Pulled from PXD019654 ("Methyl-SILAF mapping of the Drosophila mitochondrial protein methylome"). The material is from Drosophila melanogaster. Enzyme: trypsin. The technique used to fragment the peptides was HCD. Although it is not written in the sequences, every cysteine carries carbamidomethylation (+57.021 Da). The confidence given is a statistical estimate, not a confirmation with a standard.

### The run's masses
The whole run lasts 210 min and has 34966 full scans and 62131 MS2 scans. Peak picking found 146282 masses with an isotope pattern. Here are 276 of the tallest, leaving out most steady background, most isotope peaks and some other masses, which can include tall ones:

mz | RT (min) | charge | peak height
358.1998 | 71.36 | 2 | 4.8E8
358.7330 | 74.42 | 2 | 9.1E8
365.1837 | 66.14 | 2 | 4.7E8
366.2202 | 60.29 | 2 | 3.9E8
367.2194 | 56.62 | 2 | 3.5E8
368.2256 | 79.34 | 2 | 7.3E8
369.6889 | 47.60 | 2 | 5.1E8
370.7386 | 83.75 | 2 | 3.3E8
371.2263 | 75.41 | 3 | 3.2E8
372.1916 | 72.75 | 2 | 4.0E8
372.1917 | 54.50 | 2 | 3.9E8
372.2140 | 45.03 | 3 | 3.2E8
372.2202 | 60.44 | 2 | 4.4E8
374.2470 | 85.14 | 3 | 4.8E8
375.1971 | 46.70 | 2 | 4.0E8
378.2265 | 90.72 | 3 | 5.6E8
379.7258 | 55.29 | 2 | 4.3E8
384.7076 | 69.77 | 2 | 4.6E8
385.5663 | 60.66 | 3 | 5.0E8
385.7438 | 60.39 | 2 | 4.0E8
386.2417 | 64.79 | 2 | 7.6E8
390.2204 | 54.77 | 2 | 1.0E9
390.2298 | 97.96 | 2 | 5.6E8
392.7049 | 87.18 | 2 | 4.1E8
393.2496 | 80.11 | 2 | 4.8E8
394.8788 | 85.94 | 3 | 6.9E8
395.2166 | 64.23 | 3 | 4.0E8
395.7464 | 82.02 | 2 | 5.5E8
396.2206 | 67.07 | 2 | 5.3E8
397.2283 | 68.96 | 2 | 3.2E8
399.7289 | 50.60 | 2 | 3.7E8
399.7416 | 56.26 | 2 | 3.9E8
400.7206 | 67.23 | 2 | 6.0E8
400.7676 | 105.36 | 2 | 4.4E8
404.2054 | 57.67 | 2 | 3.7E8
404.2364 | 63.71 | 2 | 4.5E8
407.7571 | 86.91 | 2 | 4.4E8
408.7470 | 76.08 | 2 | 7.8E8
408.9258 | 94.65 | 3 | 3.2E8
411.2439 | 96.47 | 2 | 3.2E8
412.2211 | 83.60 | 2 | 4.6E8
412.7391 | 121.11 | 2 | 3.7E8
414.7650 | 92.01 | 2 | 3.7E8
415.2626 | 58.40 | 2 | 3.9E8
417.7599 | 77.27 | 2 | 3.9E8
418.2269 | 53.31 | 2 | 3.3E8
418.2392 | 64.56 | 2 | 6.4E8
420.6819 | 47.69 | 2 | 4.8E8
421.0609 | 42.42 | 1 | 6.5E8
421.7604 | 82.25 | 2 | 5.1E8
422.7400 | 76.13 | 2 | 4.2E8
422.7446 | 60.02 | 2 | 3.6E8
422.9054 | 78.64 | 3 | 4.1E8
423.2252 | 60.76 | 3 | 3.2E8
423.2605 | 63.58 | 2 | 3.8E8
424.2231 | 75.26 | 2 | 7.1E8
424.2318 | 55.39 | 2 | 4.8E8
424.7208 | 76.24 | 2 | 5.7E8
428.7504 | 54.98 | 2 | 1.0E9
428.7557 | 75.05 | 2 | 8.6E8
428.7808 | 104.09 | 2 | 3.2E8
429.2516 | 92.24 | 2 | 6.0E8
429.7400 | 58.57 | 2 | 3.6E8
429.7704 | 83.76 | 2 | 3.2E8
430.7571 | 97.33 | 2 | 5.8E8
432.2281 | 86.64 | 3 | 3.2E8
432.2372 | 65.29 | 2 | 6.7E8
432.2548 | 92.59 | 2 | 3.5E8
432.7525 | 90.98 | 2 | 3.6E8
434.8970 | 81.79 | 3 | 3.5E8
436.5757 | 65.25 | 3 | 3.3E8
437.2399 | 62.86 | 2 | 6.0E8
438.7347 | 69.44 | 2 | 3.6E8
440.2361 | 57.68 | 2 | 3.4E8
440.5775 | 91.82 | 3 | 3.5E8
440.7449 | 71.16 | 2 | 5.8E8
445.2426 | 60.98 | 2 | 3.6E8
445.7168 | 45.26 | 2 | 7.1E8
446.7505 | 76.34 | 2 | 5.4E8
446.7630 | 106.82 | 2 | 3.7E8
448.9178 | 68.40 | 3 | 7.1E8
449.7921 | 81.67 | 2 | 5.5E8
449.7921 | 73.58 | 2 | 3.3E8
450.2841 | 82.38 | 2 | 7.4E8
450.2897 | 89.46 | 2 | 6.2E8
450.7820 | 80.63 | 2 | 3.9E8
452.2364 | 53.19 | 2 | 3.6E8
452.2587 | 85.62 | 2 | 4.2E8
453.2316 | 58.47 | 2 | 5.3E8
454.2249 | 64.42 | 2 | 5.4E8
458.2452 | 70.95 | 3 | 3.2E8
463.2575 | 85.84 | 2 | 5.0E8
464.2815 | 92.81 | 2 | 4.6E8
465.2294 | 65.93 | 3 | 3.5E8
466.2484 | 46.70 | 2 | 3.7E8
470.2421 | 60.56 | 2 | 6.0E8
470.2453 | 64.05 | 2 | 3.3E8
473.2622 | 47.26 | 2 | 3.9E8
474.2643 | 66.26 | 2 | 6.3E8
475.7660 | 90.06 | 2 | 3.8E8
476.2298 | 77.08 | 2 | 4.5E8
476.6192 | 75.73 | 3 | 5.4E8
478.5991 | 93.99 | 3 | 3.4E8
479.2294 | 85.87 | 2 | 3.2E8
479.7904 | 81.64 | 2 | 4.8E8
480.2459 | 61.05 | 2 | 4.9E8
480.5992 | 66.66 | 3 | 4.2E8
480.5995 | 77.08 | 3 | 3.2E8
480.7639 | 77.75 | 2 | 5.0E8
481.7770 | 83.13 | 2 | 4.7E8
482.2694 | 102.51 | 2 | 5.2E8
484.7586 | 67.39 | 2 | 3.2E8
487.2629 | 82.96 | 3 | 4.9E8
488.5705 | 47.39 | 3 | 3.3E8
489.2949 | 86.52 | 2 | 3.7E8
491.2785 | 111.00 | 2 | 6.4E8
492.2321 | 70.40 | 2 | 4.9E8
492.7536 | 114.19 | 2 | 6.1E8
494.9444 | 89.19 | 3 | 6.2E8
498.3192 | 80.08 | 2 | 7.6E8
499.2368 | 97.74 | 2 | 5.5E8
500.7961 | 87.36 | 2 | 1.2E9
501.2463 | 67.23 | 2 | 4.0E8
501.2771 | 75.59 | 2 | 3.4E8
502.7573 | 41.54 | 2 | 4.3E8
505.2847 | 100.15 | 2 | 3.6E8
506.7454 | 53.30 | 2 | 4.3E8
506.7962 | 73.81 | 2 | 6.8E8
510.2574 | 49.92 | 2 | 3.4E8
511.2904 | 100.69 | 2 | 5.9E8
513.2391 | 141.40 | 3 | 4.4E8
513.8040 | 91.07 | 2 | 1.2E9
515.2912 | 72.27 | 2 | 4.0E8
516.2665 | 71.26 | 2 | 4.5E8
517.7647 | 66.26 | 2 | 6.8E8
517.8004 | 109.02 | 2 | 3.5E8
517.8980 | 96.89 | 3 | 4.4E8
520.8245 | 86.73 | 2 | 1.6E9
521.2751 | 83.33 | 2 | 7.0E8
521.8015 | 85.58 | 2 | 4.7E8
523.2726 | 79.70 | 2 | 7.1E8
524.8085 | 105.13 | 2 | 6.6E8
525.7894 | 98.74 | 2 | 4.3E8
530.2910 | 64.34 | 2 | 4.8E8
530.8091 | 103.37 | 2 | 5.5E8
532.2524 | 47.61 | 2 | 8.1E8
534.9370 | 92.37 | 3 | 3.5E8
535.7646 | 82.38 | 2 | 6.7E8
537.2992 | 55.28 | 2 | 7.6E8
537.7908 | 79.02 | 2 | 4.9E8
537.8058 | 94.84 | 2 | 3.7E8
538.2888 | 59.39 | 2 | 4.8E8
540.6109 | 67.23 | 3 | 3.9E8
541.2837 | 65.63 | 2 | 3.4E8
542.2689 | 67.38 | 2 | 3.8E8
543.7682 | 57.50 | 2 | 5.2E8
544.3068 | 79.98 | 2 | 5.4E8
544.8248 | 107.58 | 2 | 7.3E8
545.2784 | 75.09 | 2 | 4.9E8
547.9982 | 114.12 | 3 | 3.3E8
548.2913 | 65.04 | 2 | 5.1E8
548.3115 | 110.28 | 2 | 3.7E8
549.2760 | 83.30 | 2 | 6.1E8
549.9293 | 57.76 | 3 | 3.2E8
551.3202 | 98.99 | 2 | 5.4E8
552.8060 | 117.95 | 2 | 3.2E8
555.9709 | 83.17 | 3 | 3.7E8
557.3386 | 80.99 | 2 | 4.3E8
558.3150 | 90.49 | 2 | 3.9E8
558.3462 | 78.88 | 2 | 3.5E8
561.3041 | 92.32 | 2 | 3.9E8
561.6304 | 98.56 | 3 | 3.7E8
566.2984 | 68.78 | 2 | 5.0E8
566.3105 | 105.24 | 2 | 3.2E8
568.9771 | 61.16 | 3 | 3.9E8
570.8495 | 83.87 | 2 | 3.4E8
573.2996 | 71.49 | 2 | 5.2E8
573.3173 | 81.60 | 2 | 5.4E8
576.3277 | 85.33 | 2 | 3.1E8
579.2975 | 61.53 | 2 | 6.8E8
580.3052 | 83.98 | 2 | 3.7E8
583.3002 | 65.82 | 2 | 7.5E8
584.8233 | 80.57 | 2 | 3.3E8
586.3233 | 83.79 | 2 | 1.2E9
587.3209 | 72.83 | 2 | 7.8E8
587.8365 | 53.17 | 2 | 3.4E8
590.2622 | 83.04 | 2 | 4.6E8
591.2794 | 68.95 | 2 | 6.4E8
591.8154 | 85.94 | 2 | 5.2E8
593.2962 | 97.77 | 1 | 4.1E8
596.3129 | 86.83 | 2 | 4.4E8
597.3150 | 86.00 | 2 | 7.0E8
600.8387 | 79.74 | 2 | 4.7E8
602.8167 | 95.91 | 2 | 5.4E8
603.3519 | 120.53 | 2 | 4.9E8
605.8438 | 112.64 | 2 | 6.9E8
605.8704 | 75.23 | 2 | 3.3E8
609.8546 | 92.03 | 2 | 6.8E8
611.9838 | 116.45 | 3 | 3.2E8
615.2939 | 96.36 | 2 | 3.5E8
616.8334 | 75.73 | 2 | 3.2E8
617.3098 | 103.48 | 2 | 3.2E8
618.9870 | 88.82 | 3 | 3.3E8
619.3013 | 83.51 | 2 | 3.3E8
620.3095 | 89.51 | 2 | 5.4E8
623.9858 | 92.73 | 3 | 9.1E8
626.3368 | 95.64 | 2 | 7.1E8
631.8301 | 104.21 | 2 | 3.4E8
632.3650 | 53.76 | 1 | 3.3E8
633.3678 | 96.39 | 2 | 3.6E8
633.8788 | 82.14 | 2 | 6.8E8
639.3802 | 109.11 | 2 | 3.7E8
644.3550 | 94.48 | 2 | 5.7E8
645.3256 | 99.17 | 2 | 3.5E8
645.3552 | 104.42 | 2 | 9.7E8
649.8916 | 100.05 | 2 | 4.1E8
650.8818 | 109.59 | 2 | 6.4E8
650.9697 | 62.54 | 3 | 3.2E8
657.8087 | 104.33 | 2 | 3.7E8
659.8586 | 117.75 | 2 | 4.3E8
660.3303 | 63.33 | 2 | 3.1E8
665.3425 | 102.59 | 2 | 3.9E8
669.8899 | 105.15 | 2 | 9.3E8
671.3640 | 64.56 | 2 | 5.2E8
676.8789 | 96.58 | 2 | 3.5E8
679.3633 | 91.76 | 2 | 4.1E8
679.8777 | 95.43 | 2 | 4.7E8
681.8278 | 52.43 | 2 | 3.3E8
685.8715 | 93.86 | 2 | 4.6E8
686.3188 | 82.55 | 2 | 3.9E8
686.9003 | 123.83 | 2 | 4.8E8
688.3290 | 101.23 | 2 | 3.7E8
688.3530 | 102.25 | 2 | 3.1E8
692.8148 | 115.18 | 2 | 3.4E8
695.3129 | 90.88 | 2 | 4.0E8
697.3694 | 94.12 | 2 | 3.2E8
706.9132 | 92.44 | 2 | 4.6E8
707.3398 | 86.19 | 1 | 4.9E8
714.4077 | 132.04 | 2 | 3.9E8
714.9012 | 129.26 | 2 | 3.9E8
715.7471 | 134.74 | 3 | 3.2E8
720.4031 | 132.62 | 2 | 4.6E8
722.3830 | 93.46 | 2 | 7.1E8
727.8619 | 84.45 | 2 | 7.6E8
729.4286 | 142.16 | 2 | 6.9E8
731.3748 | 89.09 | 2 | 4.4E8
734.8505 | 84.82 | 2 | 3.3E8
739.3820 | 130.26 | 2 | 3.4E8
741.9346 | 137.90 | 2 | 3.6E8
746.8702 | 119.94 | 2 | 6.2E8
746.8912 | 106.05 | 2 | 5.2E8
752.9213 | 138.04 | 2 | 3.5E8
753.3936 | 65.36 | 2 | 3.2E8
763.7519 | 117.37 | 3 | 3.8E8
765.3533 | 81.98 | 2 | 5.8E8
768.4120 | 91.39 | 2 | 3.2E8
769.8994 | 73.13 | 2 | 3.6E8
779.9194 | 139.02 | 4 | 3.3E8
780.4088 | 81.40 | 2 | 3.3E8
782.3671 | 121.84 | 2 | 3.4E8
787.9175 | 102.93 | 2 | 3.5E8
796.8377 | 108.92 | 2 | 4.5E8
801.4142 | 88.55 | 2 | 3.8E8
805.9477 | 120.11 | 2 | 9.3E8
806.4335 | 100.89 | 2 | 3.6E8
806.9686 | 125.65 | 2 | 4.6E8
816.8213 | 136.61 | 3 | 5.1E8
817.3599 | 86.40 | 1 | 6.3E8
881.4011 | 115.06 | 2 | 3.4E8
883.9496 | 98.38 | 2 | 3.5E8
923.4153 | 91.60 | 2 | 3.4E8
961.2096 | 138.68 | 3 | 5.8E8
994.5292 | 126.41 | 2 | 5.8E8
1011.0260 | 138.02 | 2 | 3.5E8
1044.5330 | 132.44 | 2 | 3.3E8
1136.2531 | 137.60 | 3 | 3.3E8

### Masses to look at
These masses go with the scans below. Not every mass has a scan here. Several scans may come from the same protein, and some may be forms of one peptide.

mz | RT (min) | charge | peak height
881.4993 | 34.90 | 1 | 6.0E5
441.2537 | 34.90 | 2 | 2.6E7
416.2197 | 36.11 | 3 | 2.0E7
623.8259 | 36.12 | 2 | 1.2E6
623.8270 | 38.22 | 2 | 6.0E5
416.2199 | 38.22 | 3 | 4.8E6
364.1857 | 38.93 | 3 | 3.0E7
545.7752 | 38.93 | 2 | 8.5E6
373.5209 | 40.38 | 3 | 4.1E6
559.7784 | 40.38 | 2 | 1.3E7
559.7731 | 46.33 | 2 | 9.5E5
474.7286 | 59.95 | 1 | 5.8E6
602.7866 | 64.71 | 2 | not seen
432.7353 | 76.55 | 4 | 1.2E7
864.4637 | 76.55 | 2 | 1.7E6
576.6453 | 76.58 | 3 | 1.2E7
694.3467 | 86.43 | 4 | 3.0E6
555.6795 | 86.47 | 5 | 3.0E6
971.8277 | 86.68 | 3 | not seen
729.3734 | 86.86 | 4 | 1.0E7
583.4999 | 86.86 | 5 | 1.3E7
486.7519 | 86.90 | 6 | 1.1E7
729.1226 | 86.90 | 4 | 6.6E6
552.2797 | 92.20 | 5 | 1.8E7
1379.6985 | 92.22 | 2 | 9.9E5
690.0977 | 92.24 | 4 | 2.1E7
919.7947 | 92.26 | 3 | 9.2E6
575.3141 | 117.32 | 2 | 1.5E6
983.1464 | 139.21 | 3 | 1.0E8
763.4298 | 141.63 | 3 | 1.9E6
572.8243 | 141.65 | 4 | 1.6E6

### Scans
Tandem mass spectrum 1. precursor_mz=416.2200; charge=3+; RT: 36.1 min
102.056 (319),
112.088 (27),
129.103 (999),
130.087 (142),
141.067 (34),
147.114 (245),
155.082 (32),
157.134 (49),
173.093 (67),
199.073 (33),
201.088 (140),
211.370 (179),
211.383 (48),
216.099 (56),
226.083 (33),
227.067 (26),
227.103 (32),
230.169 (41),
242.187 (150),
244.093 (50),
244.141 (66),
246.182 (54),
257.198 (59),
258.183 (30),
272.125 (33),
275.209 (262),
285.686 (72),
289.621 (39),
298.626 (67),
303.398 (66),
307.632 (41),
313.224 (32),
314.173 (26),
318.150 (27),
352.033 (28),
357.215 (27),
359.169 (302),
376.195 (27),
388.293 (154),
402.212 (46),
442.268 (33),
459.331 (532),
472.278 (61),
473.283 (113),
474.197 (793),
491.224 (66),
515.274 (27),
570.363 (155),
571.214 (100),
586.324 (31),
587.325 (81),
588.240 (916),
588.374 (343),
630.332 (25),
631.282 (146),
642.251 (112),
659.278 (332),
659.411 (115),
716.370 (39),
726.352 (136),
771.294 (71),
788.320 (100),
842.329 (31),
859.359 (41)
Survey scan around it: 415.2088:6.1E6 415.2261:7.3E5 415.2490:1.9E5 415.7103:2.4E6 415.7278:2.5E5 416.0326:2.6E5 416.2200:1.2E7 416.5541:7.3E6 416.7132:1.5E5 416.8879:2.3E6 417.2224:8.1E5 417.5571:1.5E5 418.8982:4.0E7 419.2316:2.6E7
Peptide call: RSDDNAEALKK (99%)
Source protein: Adenylate kinase 2 (Ak2, Q9U915)
Peak labels:
imm(E)	102.056
imm(R-NH3)	112.088
y1-H2O	129.103
y1-NH3	130.087
y1	147.114
internal AE-CO	173.093
internal AE	201.088
y4++	230.169
internal LK	242.187
b2	244.141
y2-H2O	257.198
y2-NH3	258.183
internal AEA	272.125
y2	275.209
y5-H2O++	285.686
internal ALK	313.224
internal EAL	314.173
b3	359.169
y3	388.293
internal EALK	442.268
y4	459.331
b4	474.197
y5-H2O	570.363
b5-NH3	571.214
b5	588.240
y5	588.374
a6	631.282
b6-NH3	642.251
b6	659.278
y6	659.411
b7-NH3	771.294
b7	788.320
b8-NH3	842.329
b8	859.359

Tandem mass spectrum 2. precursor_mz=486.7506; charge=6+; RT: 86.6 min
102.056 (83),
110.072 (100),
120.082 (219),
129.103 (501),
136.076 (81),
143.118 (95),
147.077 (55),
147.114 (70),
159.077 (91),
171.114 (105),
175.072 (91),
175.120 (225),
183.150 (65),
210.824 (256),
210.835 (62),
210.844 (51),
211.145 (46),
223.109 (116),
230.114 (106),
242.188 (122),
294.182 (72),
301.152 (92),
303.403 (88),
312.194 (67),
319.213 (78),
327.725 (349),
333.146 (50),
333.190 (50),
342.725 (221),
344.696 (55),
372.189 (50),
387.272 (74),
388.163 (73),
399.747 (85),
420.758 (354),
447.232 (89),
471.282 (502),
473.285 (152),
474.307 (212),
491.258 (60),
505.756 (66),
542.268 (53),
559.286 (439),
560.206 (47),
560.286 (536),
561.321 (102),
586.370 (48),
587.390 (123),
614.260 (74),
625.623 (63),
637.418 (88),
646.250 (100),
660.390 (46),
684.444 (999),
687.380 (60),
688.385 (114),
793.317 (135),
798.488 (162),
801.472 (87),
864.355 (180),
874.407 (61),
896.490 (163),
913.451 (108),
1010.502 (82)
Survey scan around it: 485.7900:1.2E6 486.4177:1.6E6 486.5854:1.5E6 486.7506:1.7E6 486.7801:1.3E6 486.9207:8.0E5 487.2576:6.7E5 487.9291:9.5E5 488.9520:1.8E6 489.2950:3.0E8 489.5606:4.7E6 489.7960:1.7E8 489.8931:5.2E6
Peptide call: SYHEEFAPPKKPMTDDVTGEPLIRR picked at isotope +2 (90%)
Source protein: Adenylate kinase 2 (Ak2, Q9U915)
Peak labels:
imm(E)	102.056
imm(H)	110.072
imm(F)	120.082
imm(Y)	136.076
y1	175.120
a2	223.109
y5-NH3++	319.213
y5++	327.725
b3	388.163
y7++	420.758
y8++	471.282
internal PMTDD	560.206
y5-NH3	637.418
b5	646.250
b6	793.317
b7	864.355

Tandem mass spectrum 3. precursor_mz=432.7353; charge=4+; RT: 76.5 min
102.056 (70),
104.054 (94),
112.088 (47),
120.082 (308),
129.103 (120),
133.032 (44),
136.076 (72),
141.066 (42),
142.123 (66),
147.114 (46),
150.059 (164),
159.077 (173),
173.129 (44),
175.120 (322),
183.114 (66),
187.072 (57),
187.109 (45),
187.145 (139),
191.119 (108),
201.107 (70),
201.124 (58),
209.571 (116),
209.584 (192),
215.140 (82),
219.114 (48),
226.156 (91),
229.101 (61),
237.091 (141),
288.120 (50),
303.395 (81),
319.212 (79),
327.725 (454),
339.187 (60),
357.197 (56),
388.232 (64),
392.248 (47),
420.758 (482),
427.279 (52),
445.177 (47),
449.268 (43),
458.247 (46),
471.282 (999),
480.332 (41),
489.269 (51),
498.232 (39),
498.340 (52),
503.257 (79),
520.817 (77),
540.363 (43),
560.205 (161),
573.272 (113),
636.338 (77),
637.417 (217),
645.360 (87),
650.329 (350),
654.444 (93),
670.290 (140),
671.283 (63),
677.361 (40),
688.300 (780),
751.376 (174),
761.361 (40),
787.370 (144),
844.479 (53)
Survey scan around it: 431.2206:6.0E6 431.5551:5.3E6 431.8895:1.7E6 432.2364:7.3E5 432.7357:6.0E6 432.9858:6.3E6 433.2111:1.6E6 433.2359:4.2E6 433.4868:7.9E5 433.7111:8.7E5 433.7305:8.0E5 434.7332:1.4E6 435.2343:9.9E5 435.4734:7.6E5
Peptide call: KPMTDDVTGEPLIRR (99%)
Source protein: Adenylate kinase 2 (Ak2, Q9U915)
Peak labels:
imm(E)	102.056
imm(M)	104.054
imm(R-NH3)	112.088
internal TG-H2O	141.066
internal TG	159.077
internal VT-CO	173.129
y1	175.120
internal VT-H2O	183.114
internal GE	187.072
internal PM-CO	201.107
internal VT	201.124
b2	226.156
internal PM	229.101
internal TGE	288.120
y5-NH3++	319.212
y5++	327.725
b3-H2O	339.187
b3	357.197
y6++	392.248
y7++	420.758
y3-NH3	427.279
internal PMTD	445.177
b4	458.247
y8++	471.282
internal PLIR	480.332
y9++	520.817
y4-NH3	540.363
internal PMTDD	560.205
b5	573.272
y5-NH3	637.417
y5	654.444
b6-H2O	670.290
y12-H2O++	677.361
b6	688.300
b7	787.370

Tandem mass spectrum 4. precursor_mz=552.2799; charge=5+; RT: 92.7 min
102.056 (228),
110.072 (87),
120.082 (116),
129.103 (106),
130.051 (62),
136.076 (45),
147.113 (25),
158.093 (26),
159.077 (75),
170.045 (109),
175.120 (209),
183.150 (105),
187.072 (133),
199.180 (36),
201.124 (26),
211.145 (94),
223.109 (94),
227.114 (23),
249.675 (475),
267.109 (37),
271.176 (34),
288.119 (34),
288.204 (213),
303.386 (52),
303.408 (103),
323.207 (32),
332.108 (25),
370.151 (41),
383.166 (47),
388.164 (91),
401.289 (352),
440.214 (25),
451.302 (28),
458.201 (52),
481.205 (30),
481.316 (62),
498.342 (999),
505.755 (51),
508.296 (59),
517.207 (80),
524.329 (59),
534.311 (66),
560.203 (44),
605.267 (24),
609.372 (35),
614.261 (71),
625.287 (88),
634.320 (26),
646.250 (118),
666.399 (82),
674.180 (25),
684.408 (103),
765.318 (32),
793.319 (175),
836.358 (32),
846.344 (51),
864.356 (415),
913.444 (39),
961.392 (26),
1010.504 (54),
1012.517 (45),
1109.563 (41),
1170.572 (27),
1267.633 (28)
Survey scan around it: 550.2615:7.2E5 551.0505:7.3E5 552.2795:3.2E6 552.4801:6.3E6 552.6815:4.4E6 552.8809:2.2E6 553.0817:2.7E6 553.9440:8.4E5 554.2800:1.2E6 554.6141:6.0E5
Peptide call: SYHEEFAPPKKPMTDDVTGEPLIR (99%)
Source protein: Adenylate kinase 2 (Ak2, Q9U915)
Peak labels:
imm(E)	102.056
imm(H)	110.072
imm(F)	120.082
imm(Y)	136.076
y1-NH3	158.093
internal TG	159.077
y1	175.120
internal PL-CO	183.150
internal GE	187.072
internal VT	201.124
internal PL	211.145
a2	223.109
y4++	249.675
internal HE	267.109
y2-NH3	271.176
internal TGE	288.119
y2	288.204
internal PPK	323.207
internal TDD	332.108
b3-H2O	370.151
b3	388.164
y3	401.289
internal PPKK	451.302
b8++	481.205
y4-NH3	481.316
y4	498.342
b4	517.207
internal PMTDD	560.203
y5-H2O	609.372
b16+++	625.287
b5	646.250
y6-H2O	666.399
y6	684.408
b6	793.319
a7	836.358
b7-H2O	846.344
b7	864.356

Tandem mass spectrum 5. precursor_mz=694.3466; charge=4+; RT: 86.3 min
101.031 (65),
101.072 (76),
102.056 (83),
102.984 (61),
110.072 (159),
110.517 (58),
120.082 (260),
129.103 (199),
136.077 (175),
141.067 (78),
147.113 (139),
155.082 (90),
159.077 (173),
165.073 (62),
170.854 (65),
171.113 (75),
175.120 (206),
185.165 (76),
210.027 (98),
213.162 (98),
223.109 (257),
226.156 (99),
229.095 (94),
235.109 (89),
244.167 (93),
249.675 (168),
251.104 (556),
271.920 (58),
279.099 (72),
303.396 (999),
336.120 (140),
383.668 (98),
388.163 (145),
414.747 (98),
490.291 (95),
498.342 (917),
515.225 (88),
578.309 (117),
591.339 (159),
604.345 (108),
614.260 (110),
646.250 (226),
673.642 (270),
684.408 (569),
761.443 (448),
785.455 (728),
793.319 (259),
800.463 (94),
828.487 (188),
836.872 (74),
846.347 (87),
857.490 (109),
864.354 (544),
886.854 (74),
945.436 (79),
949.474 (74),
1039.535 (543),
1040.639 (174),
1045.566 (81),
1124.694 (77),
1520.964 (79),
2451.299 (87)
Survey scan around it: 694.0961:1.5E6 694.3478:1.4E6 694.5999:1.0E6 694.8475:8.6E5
Peptide call: SYHEEFAPPKKPM[Oxidation]TDDVTGEPLIR picked at isotope +1 (85%)
Source protein: Adenylate kinase 2 (Ak2, Q9U915)
Peak labels:
imm(E)	102.056
imm(H)	110.072
imm(F)	120.082
imm(Y)	136.077
internal TG-H2O	141.067
internal TG	159.077
y1	175.120
a2	223.109
internal PK	226.156
y4++	249.675
b2	251.104
b3	388.163
y4	498.342
b5	646.250
y6	684.408
y7	785.455
b6	793.319
b7-H2O	846.347
b7	864.354
b16++	945.436

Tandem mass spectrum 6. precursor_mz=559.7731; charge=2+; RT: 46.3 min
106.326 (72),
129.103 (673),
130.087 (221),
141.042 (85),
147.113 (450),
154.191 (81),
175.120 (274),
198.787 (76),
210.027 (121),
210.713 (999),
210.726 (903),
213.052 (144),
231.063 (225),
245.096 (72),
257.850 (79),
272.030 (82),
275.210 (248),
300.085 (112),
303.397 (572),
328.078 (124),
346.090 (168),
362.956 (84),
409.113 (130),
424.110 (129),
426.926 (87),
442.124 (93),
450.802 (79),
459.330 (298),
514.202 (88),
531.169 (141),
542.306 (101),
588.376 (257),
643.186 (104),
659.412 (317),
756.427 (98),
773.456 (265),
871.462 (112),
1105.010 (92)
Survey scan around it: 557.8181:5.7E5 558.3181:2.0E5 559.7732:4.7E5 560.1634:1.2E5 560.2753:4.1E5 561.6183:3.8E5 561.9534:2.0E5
Against scan 1, this peptide measures about 128.11 Da lighter. The peaks in common include scan 1's y1, y2, y4, y5 and y6. Moved by the same mass: that scan's b3 to 231.063 (b2 here), b4 to 346.090 (b3 here), b6 to 531.169 (b5 here).
Peptide call: [Formyl]-SDDNAEALKK (85%)
Source protein: Adenylate kinase 2 (Ak2, Q9U915)
Peak labels:
y1-H2O	129.103
y1-NH3	130.087
y1	147.113
b2-H2O	213.052
b2	231.063
y2	275.210
b3-H2O	328.078
b3	346.090
b4-H2O	442.124
y4	459.330
b5	531.169
y5	588.376
b6-NH3	643.186
y6	659.412
y7-NH3	756.427
y7	773.456
y8-NH3	871.462

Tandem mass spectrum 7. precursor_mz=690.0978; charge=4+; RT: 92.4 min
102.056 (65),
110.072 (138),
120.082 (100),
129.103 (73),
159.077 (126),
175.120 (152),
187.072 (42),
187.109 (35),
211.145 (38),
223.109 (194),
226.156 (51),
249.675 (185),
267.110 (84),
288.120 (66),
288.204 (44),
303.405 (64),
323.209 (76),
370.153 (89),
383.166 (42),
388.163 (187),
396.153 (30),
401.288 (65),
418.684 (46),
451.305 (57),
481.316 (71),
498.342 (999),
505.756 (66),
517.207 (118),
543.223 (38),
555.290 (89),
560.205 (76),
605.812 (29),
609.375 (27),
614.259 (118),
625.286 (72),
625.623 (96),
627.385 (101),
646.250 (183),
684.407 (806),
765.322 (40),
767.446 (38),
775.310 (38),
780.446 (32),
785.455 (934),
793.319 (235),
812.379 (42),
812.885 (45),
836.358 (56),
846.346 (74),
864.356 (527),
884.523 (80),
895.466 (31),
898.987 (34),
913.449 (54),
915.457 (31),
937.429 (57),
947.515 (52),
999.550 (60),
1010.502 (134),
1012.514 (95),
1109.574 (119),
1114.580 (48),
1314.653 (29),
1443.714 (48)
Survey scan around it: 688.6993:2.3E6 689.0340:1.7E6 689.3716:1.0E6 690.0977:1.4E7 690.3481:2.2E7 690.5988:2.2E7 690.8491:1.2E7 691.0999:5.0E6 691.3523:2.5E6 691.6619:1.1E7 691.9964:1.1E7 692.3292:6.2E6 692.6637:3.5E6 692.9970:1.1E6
Same neutral mass as scan 4, in a different charge state and at about the same time. Recurring here: scan 4's b7, b16+++, y1, y2, y3, y4, y4++ and y6.
Peptide call: SYHEEFAPPKKPMTDDVTGEPLIR (99%)
Source protein: Adenylate kinase 2 (Ak2, Q9U915)
Peak labels:
imm(E)	102.056
imm(H)	110.072
imm(F)	120.082
internal TG	159.077
y1	175.120
internal GE	187.072
internal PL	211.145
a2	223.109
internal PK	226.156
y4++	249.675
internal HE	267.110
internal TGE	288.120
y2	288.204
internal PPK	323.209
b3-H2O	370.153
b3	388.163
internal HEE	396.153
y3	401.288
internal PPKK	451.305
y4-NH3	481.316
y4	498.342
b4	517.207
internal HEEF	543.223
internal PMTDD	560.205
y5-H2O	609.375
b16+++	625.286
b16+++ isotope	625.623
y5	627.385
b5	646.250
y6	684.407
a6	765.322
y7-H2O	767.446
b6-H2O	775.310
y7	785.455
b6	793.319
a7	836.358
b7-H2O	846.346
b7	864.356
y8	884.523
y16++	898.987
b16++	937.429
y17++	947.515
y9	999.550
y10	1114.580
b11	1314.653
y13	1443.714

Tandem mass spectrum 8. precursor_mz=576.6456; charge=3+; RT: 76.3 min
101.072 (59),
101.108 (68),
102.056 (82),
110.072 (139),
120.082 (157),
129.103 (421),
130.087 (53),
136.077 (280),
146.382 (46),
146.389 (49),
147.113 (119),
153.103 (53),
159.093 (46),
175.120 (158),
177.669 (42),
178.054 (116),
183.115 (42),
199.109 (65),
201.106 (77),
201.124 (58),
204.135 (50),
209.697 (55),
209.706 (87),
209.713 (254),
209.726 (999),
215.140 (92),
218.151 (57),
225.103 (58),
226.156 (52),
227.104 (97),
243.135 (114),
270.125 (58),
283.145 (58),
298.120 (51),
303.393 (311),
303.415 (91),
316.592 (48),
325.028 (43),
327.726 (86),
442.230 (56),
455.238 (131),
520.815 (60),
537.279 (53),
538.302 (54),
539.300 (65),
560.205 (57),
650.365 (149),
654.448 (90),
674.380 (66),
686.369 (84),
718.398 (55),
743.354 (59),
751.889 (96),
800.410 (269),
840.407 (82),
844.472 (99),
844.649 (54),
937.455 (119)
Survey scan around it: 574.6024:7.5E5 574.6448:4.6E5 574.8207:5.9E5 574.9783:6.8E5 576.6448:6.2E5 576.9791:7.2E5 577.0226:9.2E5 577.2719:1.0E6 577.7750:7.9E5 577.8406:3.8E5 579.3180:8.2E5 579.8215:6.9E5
Same neutral mass as scan 3, in a different charge state and at about the same time. The peaks in common include that scan's b2, y1, y5, y5++ and y9++.
Peptide call: KPMTDDVTGEPLIRR (90%)
Source protein: Adenylate kinase 2 (Ak2, Q9U915)
Peak labels:
a1	101.108
imm(E)	102.056
y1	175.120
b2	226.156
y5++	327.726
y9++	520.815
y5	654.448
y12++	686.369
y13++	751.889
y14++	800.410

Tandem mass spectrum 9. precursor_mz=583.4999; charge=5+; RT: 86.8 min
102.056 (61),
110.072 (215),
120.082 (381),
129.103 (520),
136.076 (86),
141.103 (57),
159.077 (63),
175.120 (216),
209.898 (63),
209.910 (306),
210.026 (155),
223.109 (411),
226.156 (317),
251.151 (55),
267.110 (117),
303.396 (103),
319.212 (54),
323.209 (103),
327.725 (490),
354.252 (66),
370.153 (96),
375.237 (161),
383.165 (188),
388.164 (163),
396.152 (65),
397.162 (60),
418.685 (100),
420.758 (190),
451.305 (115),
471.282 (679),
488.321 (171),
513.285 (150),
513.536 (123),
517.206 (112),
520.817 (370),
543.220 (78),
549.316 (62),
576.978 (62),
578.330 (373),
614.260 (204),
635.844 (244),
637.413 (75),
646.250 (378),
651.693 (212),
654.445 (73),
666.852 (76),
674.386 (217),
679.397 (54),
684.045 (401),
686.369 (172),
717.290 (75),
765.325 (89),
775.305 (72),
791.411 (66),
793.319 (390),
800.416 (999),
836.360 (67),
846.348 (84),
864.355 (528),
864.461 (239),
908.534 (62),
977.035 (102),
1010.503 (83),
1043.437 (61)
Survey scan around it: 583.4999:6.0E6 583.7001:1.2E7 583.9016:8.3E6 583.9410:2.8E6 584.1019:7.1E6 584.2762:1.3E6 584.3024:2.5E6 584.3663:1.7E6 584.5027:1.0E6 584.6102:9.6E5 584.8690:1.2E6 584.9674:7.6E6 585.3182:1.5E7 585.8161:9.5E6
Compared with scan 4, the neutral mass is about 156.10 Da heavier. Shared peaks include that scan's b3, b4, b5, b6, b7 and y1. Shifted by that mass, divided by the ion's charge: scan 4's y4 to 654.445 (y5 here), y4++ to 327.725 (y5++ here).
Peptide call: SYHEEFAPPKKPMTDDVTGEPLIRR (99%)
Source protein: Adenylate kinase 2 (Ak2, Q9U915)
Peak labels:
imm(E)	102.056
imm(H)	110.072
imm(F)	120.082
imm(Y)	136.076
internal TG	159.077
y1	175.120
a2	223.109
internal PK	226.156
internal HE	267.110
y5-NH3++	319.212
internal PPK	323.209
y5++	327.725
internal PKK	354.252
b3-H2O	370.153
b3	388.164
internal HEE	396.152
b6++	397.162
y7++	420.758
internal PPKK	451.305
y8++	471.282
b4	517.206
y9++	520.817
internal HEEF	543.220
y10++	578.330
y11++	635.844
y5-NH3	637.413
b5	646.250
y17+++	651.693
y5	654.445
internal PPKKPM	679.397
y18+++	684.045
y12++	686.369
a6	765.325
b6-H2O	775.305
y14-H2O++	791.411
b6	793.319
y14++	800.416
a7	836.360
b7-H2O	846.348
b7	864.355
y15++	864.461
y17++	977.035

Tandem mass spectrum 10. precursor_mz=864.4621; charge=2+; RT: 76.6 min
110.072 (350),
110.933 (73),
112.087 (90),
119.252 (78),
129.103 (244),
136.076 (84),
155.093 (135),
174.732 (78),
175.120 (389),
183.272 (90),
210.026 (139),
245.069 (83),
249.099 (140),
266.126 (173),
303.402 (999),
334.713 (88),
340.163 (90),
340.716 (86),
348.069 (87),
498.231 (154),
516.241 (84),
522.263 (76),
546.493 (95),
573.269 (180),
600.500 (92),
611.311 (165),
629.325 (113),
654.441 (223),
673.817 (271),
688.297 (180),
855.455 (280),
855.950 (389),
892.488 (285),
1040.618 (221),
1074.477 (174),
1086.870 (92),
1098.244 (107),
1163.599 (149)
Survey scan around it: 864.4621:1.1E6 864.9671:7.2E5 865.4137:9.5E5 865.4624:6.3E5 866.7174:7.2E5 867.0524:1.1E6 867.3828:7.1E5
The same neutral mass as scan 3, in a different charge state and at about the same time. The peaks in common include scan 3's b5, b6, y1 and y5.
Peptide call: KPMTDDVTGEPLIRR (90%)
Source protein: Adenylate kinase 2 (Ak2, Q9U915)
Peak labels:
imm(R-NH3)	112.087
y1	175.120
b5	573.269
y5	654.441
b6	688.297
parent-H2O++	855.455
parent-NH3++	855.950
y9	1040.618
b10	1074.477

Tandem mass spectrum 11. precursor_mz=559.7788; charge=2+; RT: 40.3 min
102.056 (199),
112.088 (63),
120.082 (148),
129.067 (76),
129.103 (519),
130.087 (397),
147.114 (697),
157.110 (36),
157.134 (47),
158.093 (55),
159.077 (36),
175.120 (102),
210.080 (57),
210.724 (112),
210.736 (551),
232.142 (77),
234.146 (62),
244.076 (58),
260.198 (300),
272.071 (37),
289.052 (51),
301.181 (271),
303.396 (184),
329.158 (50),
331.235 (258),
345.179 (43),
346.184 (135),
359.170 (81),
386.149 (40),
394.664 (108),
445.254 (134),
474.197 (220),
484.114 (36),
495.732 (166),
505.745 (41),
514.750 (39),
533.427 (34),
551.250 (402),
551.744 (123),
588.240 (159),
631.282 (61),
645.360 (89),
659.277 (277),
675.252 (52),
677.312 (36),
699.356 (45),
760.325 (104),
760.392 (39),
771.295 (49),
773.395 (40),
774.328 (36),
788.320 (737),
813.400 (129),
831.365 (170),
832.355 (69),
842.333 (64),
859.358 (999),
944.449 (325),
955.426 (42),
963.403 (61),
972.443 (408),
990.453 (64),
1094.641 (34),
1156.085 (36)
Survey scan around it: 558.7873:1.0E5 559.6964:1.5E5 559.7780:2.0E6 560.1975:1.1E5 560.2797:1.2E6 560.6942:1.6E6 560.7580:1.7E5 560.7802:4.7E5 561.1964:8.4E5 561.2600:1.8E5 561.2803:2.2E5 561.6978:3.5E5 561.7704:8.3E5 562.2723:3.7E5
Compared with scan 1, the neutral mass is about 128.10 Da lighter. The peaks in common include that scan's b3, b4, b5, b6, b7, b8 and y1. Moved by the same mass: scan 1's y3 to 260.198 (y2 here), y4 to 331.235 (y3 here).
Peptide call: RSDDNAEALK (99%)
Source protein: Adenylate kinase 2 (Ak2, Q9U915)
Peak labels:
imm(E)	102.056
imm(R-NH3)	112.088
y1-H2O	129.103
y1-NH3	130.087
y1	147.114
y2	260.198
y3	331.235
b3	359.170
b7-NH3++	386.149
b7++	394.664
b4	474.197
b5	588.240
a6	631.282
y6	645.360
b6	659.277
a7	760.325
y7	760.392
b7-NH3	771.295
b7	788.320
a8	831.365
b8-NH3	842.333
b8	859.358
a9	944.449
b9	972.443

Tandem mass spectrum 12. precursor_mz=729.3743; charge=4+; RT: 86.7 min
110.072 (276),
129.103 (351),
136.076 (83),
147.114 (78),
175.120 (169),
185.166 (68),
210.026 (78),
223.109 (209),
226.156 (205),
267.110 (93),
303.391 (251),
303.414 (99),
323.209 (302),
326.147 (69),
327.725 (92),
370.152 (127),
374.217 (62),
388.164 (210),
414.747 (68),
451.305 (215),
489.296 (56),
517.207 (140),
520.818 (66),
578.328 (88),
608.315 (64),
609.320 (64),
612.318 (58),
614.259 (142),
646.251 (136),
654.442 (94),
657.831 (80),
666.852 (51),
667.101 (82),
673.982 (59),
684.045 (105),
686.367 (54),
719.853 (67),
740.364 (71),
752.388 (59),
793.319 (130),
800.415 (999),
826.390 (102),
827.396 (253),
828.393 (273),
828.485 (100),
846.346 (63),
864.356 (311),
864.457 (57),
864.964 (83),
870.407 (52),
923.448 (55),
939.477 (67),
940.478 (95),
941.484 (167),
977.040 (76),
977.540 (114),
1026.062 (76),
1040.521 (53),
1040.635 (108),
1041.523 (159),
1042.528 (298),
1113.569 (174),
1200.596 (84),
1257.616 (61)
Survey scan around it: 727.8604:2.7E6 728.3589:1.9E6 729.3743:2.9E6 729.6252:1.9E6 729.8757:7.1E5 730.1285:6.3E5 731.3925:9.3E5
Peptide call: SYHEEFAPPKKPMTDDVTGEPLIRR picked at isotope +1 (99%)
Source protein: Adenylate kinase 2 (Ak2, Q9U915)
Peak labels:
imm(H)	110.072
imm(Y)	136.076
y1	175.120
a2	223.109
internal PK	226.156
internal HE	267.110
internal PPK	323.209
y5++	327.725
b3-H2O	370.152
b3	388.164
internal PPKK	451.305
b4	517.207
y9++	520.818
y10++	578.328
b5	646.251
y5	654.442
b11++	657.831
y18+++	684.045
y12++	686.367
b6	793.319
y14++	800.415
b7-H2O	846.346
b7	864.356
y15++	864.457
y15++ isotope	864.964
y17++	977.040
y17++ isotope	977.540
y9	1040.635

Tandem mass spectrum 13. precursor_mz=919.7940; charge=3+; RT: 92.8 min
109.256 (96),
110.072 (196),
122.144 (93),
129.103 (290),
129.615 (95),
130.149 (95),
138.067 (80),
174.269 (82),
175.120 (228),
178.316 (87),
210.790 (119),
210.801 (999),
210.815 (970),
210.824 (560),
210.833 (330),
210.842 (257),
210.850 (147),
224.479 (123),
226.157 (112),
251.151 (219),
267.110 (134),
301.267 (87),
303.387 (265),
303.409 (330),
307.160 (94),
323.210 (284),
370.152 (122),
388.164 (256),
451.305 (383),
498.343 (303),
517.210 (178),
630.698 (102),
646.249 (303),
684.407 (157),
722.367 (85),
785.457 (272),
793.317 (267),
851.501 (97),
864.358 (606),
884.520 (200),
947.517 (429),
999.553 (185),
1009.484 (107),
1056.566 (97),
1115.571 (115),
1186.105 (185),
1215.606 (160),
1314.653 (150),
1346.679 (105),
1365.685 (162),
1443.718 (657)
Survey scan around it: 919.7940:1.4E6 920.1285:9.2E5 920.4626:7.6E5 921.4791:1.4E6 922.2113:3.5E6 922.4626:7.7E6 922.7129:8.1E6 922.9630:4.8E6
Same neutral mass as scan 7, in a different charge state and at about the same time. The peaks in common include scan 7's y1, y4, y6, y7, y8, y9, y13 and y17++.
Peptide call: SYHEEFAPPKKPMTDDVTGEPLIR (99%)
Source protein: Adenylate kinase 2 (Ak2, Q9U915)
Peak labels:
imm(H)	110.072
y1	175.120
internal PK	226.157
internal HE	267.110
internal PPK	323.210
b3-H2O	370.152
b3	388.164
internal PPKK	451.305
y4	498.343
b4	517.210
b5	646.249
y6	684.407
y13++	722.367
y7	785.457
b6	793.317
b7	864.358
y8	884.520
y17++	947.517
y9	999.553
y19++	1056.566
b11	1314.653
y12	1346.679
y13	1443.718

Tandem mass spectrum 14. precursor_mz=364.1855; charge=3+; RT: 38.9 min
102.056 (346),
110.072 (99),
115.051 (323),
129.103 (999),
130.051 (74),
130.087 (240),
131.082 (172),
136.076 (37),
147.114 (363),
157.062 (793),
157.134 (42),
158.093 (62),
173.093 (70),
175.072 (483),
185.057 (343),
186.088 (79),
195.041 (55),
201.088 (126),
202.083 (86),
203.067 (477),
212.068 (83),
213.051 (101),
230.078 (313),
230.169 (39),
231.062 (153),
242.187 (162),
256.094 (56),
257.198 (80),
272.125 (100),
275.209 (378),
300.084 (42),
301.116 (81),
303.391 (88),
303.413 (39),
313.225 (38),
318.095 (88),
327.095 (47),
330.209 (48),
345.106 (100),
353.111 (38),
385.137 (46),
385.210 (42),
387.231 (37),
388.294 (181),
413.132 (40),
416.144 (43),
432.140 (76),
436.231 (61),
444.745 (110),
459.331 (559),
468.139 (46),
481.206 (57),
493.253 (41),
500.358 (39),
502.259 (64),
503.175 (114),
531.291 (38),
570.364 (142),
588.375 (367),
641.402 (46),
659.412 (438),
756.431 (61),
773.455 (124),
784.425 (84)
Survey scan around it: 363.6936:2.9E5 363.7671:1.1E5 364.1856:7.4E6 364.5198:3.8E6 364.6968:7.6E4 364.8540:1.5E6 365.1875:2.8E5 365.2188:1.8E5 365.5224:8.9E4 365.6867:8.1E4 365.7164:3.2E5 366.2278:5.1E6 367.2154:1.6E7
Compared with scan 6, the neutral mass is about 28.00 Da lighter. The peaks in common include scan 6's y1, y2, y4, y5, y6 and y7. Moved by the same mass: scan 6's b2 to 203.067, b3 to 318.095, b5 to 503.175.
Peptide call: SDDNAEALKK (99%)
Source protein: Adenylate kinase 2 (Ak2, Q9U915)
Peak labels:
imm(E)	102.056
y1-H2O	129.103
y1-NH3	130.087
y1	147.114
internal NA-CO	158.093
internal AE-CO	173.093
a2	175.072
b2-H2O	185.057
internal NA	186.088
internal AE	201.088
internal DN-CO	202.083
b2	203.067
internal DN	230.078
y4++	230.169
internal DD	231.062
internal LK	242.187
y2-H2O	257.198
internal AEA	272.125
y2	275.209
b3-H2O	300.084
internal DNA	301.116
internal ALK	313.225
b3	318.095
y6++	330.209
internal DDN	345.106
internal AEAL	385.210
y7++	387.231
y3	388.294
internal DDNA	416.144
b4	432.140
y8-NH3++	436.231
y8++	444.745
y4	459.331
y9-H2O++	493.253
y9++	502.259
b5	503.175
y5-H2O	570.364
y5	588.375
y6-H2O	641.402
y6	659.412
y7-NH3	756.431
y7	773.455

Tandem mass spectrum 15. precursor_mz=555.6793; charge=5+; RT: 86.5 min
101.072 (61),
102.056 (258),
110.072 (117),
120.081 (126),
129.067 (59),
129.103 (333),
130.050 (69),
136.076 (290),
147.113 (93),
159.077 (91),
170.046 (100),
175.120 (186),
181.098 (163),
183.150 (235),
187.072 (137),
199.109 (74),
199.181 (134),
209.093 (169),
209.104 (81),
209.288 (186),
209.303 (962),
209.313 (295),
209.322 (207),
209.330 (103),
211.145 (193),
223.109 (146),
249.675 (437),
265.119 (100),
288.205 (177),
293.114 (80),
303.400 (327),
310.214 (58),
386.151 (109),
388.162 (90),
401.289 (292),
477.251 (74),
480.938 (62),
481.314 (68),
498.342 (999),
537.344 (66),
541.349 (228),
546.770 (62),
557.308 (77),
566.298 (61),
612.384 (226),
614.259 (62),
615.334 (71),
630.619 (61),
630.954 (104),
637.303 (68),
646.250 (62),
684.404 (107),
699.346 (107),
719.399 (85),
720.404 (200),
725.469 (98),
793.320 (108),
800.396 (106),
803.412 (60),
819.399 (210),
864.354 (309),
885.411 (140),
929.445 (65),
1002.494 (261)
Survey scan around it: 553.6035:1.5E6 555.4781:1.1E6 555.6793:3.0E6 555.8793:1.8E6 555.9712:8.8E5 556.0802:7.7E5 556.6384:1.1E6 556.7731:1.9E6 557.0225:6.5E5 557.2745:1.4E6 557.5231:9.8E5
Peptide call: SYHEEFAPPKKPM[Oxidation]TDDVTGEPLIR picked at isotope +1 (85%)
Source protein: Adenylate kinase 2 (Ak2, Q9U915)
Peak labels:
imm(E)	102.056
imm(H)	110.072
imm(F)	120.081
imm(Y)	136.076
y1	175.120
a2	223.109
y4++	249.675
y2	288.205
b3	388.162
y3	401.289
y4-NH3	481.314
y4	498.342
b16+++	630.619
b16+++ isotope	630.954
b5	646.250
y6	684.404
b6	793.320
b7	864.354

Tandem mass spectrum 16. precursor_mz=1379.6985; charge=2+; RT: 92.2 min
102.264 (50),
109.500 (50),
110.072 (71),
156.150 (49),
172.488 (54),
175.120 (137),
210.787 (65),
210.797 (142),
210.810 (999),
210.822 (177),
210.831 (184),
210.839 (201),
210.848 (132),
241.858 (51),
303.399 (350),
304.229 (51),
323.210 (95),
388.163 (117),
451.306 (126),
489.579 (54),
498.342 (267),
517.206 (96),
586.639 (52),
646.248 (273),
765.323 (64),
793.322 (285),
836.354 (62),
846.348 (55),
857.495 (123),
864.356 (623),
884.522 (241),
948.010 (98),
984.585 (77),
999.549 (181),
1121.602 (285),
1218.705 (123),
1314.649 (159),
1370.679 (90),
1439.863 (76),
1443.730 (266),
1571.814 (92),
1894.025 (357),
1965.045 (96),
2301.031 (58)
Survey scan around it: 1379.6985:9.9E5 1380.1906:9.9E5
Peptide call: SYHEEFAPPKKPMTDDVTGEPLIR picked at isotope +1 (90%)
Source protein: Adenylate kinase 2 (Ak2, Q9U915)
Peak labels:
imm(H)	110.072
y1	175.120
internal PPK	323.210
b3	388.163
internal PPKK	451.306
y4	498.342
b4	517.206
b5	646.248
a6	765.323
b6	793.322
b7-H2O	846.348
b7	864.356
y8	884.522
y9	999.549
b11	1314.649
parent-NH3++	1370.679
y13	1443.730
y14	1571.814
y17	1894.025
y18	1965.045

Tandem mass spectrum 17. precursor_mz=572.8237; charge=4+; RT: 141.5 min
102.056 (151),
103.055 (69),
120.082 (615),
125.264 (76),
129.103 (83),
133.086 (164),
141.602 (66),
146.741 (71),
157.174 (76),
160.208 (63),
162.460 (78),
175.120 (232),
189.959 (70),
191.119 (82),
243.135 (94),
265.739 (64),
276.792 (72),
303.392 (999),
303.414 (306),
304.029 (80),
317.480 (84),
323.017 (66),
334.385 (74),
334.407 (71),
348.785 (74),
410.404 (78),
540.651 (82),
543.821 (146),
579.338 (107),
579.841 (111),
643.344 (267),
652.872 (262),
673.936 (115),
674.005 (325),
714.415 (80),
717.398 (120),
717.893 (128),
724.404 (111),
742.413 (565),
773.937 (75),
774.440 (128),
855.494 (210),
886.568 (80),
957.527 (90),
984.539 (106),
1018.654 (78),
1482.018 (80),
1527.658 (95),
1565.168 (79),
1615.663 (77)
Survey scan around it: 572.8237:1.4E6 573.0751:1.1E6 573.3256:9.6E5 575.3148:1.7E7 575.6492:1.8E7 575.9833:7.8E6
Peptide call: KTNLDAVIEFAIDDSLLVRR (90%)
Source protein: Adenylate kinase 2 (Ak2, Q9U915)
Peak labels:
imm(E)	102.056
imm(F)	120.082
y1	175.120
y9++	543.821
y10++	579.338
y10++ isotope	579.841
b6	643.344
y11++	652.872
a7	714.415
y12++	717.398
y12++ isotope	717.893
b7-H2O	724.404
b7	742.413
y13++	773.937
y13++ isotope	774.440
b8	855.494
b9	984.539

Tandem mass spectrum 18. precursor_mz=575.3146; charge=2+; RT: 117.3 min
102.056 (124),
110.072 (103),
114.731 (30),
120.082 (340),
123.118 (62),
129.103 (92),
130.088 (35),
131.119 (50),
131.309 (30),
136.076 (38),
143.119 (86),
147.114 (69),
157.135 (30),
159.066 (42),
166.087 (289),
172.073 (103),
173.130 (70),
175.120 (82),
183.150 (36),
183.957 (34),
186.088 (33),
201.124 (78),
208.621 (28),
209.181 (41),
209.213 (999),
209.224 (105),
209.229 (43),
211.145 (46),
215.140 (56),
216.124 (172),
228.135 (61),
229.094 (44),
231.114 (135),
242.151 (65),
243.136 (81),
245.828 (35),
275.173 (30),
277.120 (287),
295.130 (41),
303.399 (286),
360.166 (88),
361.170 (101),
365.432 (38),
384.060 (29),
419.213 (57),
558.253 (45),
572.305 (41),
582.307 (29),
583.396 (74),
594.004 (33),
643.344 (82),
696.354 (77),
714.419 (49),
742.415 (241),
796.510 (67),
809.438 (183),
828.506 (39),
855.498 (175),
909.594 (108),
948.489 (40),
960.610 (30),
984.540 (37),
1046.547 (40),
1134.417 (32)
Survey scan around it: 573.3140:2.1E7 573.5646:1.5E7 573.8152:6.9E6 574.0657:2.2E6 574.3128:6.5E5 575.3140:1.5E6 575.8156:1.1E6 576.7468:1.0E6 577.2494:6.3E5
Relative to scan 17, the neutral mass is about 1138.65 Da lighter. The peaks in common include that scan's b6, b7, b8 and b9.
Peptide call: KTNLDAVIEF (99%)
Source protein: Adenylate kinase 2 (Ak2, Q9U915)
Peak labels:
imm(E)	102.056
imm(F)	120.082
y1	166.087
y2-H2O	277.120
y2	295.130
b5	572.305
b6	643.344
a7	714.419
b7	742.415
b8	855.498
b9	984.540

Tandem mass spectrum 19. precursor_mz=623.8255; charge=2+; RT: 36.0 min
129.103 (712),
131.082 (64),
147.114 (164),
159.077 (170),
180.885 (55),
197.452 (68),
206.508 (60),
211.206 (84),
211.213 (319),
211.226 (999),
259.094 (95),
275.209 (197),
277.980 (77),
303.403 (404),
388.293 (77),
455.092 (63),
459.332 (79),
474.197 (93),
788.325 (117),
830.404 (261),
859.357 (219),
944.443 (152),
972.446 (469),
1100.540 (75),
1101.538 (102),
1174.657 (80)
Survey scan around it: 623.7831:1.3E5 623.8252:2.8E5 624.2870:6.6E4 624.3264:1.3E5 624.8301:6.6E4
Same neutral mass as scan 1, at another charge and at about the same time. Shared peaks include that scan's b4, b7, b8, y1, y2, y3 and y4.
Peptide call: RSDDNAEALKK (99%)
Source protein: Adenylate kinase 2 (Ak2, Q9U915)
Peak labels:
y1-H2O	129.103
y1	147.114
y2	275.209
y3	388.293
y4	459.332
b4	474.197
b7	788.325
b8	859.357
a9	944.443
b9	972.446
b10	1100.540
b10 isotope	1101.538

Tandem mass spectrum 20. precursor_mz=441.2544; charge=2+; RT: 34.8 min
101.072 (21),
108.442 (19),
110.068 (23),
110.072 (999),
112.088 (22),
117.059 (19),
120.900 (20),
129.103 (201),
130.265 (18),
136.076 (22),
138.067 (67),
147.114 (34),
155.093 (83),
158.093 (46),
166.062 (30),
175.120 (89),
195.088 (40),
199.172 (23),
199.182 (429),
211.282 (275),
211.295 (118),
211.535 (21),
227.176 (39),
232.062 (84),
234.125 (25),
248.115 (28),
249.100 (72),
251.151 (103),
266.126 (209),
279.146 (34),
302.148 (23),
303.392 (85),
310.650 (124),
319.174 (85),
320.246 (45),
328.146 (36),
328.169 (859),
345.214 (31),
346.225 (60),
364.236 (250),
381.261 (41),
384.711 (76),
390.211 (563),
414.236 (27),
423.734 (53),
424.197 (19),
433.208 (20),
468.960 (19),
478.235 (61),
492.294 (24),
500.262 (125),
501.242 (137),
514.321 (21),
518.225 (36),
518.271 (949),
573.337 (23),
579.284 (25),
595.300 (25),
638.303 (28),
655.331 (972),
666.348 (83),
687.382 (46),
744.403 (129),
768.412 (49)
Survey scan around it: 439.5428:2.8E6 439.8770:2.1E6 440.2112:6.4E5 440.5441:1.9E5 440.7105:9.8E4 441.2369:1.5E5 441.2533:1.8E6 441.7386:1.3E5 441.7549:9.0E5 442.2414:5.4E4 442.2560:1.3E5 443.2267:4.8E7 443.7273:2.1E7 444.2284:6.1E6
Peptide call: LIHQASGR (99%)
Source protein: Adenylate kinase 2 (Ak2, Q9U915)
Peak labels:
imm(Q)	101.072
imm(H)	110.072
imm(R-NH3)	112.088
y1-NH3	158.093
y1	175.120
a2	199.182
b2	227.176
internal IH	251.151
internal HQ	266.126
y3-NH3	302.148
y3	319.174
y6++	328.169
b3-H2O	346.225
b3	364.236
y7++	384.711
y4	390.211
internal HQAS	424.197
b4	492.294
y5-H2O	500.262
y5-NH3	501.242
y5	518.271
y6-NH3	638.303
y6	655.331
y7	768.412

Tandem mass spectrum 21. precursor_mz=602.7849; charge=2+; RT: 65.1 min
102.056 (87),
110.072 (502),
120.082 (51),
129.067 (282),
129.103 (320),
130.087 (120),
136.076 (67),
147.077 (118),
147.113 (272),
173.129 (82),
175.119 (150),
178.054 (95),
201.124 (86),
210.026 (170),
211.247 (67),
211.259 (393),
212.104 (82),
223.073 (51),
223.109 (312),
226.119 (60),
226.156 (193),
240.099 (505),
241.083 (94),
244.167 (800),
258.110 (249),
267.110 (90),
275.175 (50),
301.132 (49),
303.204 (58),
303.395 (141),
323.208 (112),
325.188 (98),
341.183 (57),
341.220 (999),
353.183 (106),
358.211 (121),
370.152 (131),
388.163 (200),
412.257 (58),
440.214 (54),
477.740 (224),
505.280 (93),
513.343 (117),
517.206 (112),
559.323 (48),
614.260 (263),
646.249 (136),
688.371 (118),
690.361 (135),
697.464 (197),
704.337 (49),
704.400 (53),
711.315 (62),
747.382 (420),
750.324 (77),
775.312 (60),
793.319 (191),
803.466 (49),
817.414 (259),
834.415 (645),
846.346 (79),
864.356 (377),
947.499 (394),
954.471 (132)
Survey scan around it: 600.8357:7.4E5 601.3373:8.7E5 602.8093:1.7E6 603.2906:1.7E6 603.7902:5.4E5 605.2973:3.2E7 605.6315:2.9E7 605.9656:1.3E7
Compared with scan 13, the neutral mass is about 1552.80 Da lighter. The peaks in common include that scan's b3, b4, b5, b6 and b7.
Peptide call: SYHEEFAPPK (90%)
Source protein: Adenylate kinase 2 (Ak2, Q9U915)
Peak labels:
imm(E)	102.056
imm(H)	110.072
imm(F)	120.082
y1-H2O	129.103
y1-NH3	130.087
imm(Y)	136.076
y1	147.113
a2	223.109
y2-H2O	226.156
y2	244.167
internal HE	267.110
internal YH	301.132
y3-H2O	323.208
y3	341.220
b3-H2O	370.152
b3	388.163
y4	412.257
y8++	477.740
b4	517.206
y5	559.323
b5	646.249
y6	688.371
b6-H2O	775.312
b6	793.319
y7	817.414
b7-H2O	846.346
b7	864.356
y8	954.471
Probable second peptide in the scan: EQLSGGQFNPK (2+, m/z 602.81): b2 258.110, y3 358.211, y4 505.280, y6 690.361, y7 747.382, y8 834.415, y9 947.499

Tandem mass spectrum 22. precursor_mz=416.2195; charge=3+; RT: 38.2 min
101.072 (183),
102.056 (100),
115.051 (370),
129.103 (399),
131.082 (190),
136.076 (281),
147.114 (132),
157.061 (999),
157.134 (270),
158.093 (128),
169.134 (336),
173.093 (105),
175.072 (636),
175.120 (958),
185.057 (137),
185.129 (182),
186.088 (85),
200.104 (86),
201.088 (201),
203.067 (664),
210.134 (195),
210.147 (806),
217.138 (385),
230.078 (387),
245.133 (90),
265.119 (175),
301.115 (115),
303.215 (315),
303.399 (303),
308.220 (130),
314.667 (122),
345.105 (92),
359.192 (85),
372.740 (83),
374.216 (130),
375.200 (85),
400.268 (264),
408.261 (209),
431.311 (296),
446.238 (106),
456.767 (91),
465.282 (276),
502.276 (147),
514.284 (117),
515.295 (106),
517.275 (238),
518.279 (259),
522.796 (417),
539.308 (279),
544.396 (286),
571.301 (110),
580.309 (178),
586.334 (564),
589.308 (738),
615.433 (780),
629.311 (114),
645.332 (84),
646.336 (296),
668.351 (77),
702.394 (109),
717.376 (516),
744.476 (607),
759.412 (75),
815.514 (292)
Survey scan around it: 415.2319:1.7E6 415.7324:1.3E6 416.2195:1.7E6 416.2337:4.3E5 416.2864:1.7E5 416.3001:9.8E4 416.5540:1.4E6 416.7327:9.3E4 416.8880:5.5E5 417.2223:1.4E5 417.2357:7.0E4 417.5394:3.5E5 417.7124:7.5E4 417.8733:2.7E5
Compared with scan 14, this peptide measures about 156.10 Da heavier. The peaks in common include scan 14's b2. Shifted by that mass, divided by the ion's charge: scan 14's y1 to 303.215 (y2 here), y2 to 431.311 (y3 here), y3 to 544.396 (y4 here), y4 to 615.433 (y5 here), y4++ to 308.220 (y5++ here).
Peptide call: SDDNAEALKKR (99%)
Source protein: Adenylate kinase 2 (Ak2, Q9U915)
Peak labels:
imm(E)	102.056
y1-NH3	158.093
a2	175.072
y1	175.120
b2-H2O	185.057
b2	203.067
internal DNA	301.115
y2	303.215
y5++	308.220
internal DDN	345.105
y6++	372.740
y7++	408.261
y3	431.311
y8-NH3++	456.767
y8++	465.282
y9-NH3++	514.284
y9++	522.796
y4	544.396
y10-H2O++	571.301
y10++	580.309
y5	615.433
y6	744.476
y7	815.514
Probable second peptide in the scan: AGISQQAR (2+, m/z 415.73): y3 374.216, y4 502.276, y5 589.308, y6 702.394, y7 759.412

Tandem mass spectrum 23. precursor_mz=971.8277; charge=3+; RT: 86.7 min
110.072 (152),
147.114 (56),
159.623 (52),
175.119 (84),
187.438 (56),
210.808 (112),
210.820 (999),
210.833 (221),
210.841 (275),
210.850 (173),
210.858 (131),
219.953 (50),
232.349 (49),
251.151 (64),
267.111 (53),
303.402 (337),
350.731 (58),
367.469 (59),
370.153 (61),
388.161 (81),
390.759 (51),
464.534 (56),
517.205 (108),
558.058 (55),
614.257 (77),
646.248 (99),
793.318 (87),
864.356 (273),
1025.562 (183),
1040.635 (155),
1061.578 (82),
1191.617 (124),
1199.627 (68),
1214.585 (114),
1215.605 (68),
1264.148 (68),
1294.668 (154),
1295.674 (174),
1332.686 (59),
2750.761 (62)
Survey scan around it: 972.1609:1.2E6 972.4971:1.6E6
The same neutral mass as scan 9, at another charge and at about the same time. Shared peaks include that scan's b3, b4, b5, b6, b7 and y1.
Peptide call: SYHEEFAPPKKPMTDDVTGEPLIRR (90%)
Source protein: Adenylate kinase 2 (Ak2, Q9U915)
Peak labels:
imm(H)	110.072
y1	175.119
b3-H2O	370.153
b3	388.161
b4	517.205
b5	646.248
b6	793.318
b7	864.356
y18++	1025.562

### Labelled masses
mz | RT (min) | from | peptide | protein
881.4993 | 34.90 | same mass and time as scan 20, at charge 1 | LIHQASGR | Ak2
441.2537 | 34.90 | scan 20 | LIHQASGR | Ak2
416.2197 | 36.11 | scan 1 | RSDDNAEALKK | Ak2
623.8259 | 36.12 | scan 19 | RSDDNAEALKK | Ak2
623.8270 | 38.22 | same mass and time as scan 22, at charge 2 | SDDNAEALKKR | Ak2
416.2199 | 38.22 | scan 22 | SDDNAEALKKR | Ak2
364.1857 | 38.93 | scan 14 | SDDNAEALKK | Ak2
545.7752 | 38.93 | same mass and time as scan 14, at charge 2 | SDDNAEALKK | Ak2
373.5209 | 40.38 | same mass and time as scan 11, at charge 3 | RSDDNAEALK | Ak2
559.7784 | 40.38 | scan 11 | RSDDNAEALK | Ak2
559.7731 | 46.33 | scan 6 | [Formyl]-SDDNAEALKK | Ak2
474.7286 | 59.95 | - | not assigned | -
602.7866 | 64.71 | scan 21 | SYHEEFAPPK | Ak2
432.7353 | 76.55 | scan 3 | KPMTDDVTGEPLIRR | Ak2
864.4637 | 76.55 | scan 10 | KPMTDDVTGEPLIRR | Ak2
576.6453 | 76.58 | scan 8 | KPMTDDVTGEPLIRR | Ak2
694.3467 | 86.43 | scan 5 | SYHEEFAPPKKPM[Oxidation]TDDVTGEPLIR picked at isotope +1 | Ak2
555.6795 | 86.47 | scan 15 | SYHEEFAPPKKPM[Oxidation]TDDVTGEPLIR picked at isotope +1 | Ak2
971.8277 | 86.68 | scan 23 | SYHEEFAPPKKPMTDDVTGEPLIRR | Ak2
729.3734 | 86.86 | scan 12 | SYHEEFAPPKKPMTDDVTGEPLIRR picked at isotope +1 | Ak2
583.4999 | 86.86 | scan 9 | SYHEEFAPPKKPMTDDVTGEPLIRR | Ak2
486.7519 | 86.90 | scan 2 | SYHEEFAPPKKPMTDDVTGEPLIRR picked at isotope +2 | Ak2
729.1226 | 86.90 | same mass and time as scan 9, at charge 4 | SYHEEFAPPKKPMTDDVTGEPLIRR | Ak2
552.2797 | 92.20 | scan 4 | SYHEEFAPPKKPMTDDVTGEPLIR | Ak2
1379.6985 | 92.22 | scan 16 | SYHEEFAPPKKPMTDDVTGEPLIR picked at isotope +1 | Ak2
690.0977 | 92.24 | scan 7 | SYHEEFAPPKKPMTDDVTGEPLIR | Ak2
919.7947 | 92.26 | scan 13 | SYHEEFAPPKKPMTDDVTGEPLIR | Ak2
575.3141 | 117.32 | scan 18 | KTNLDAVIEF | Ak2
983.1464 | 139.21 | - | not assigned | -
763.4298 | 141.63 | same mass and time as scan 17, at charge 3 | KTNLDAVIEFAIDDSLLVRR | Ak2
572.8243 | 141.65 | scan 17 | KTNLDAVIEFAIDDSLLVRR | Ak2

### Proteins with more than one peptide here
- Scans 1, 2, 3, 4, 5, 6, 7, 8, 9, 10, 11, 12, 13, 14, 15, 16, 17, 18, 19, 20, 21, 22 and 23: 11 peptides of Adenylate kinase 2 (Ak2, Q9U915). These scans cover residues 122-141 and 146-189 of its 240 residues.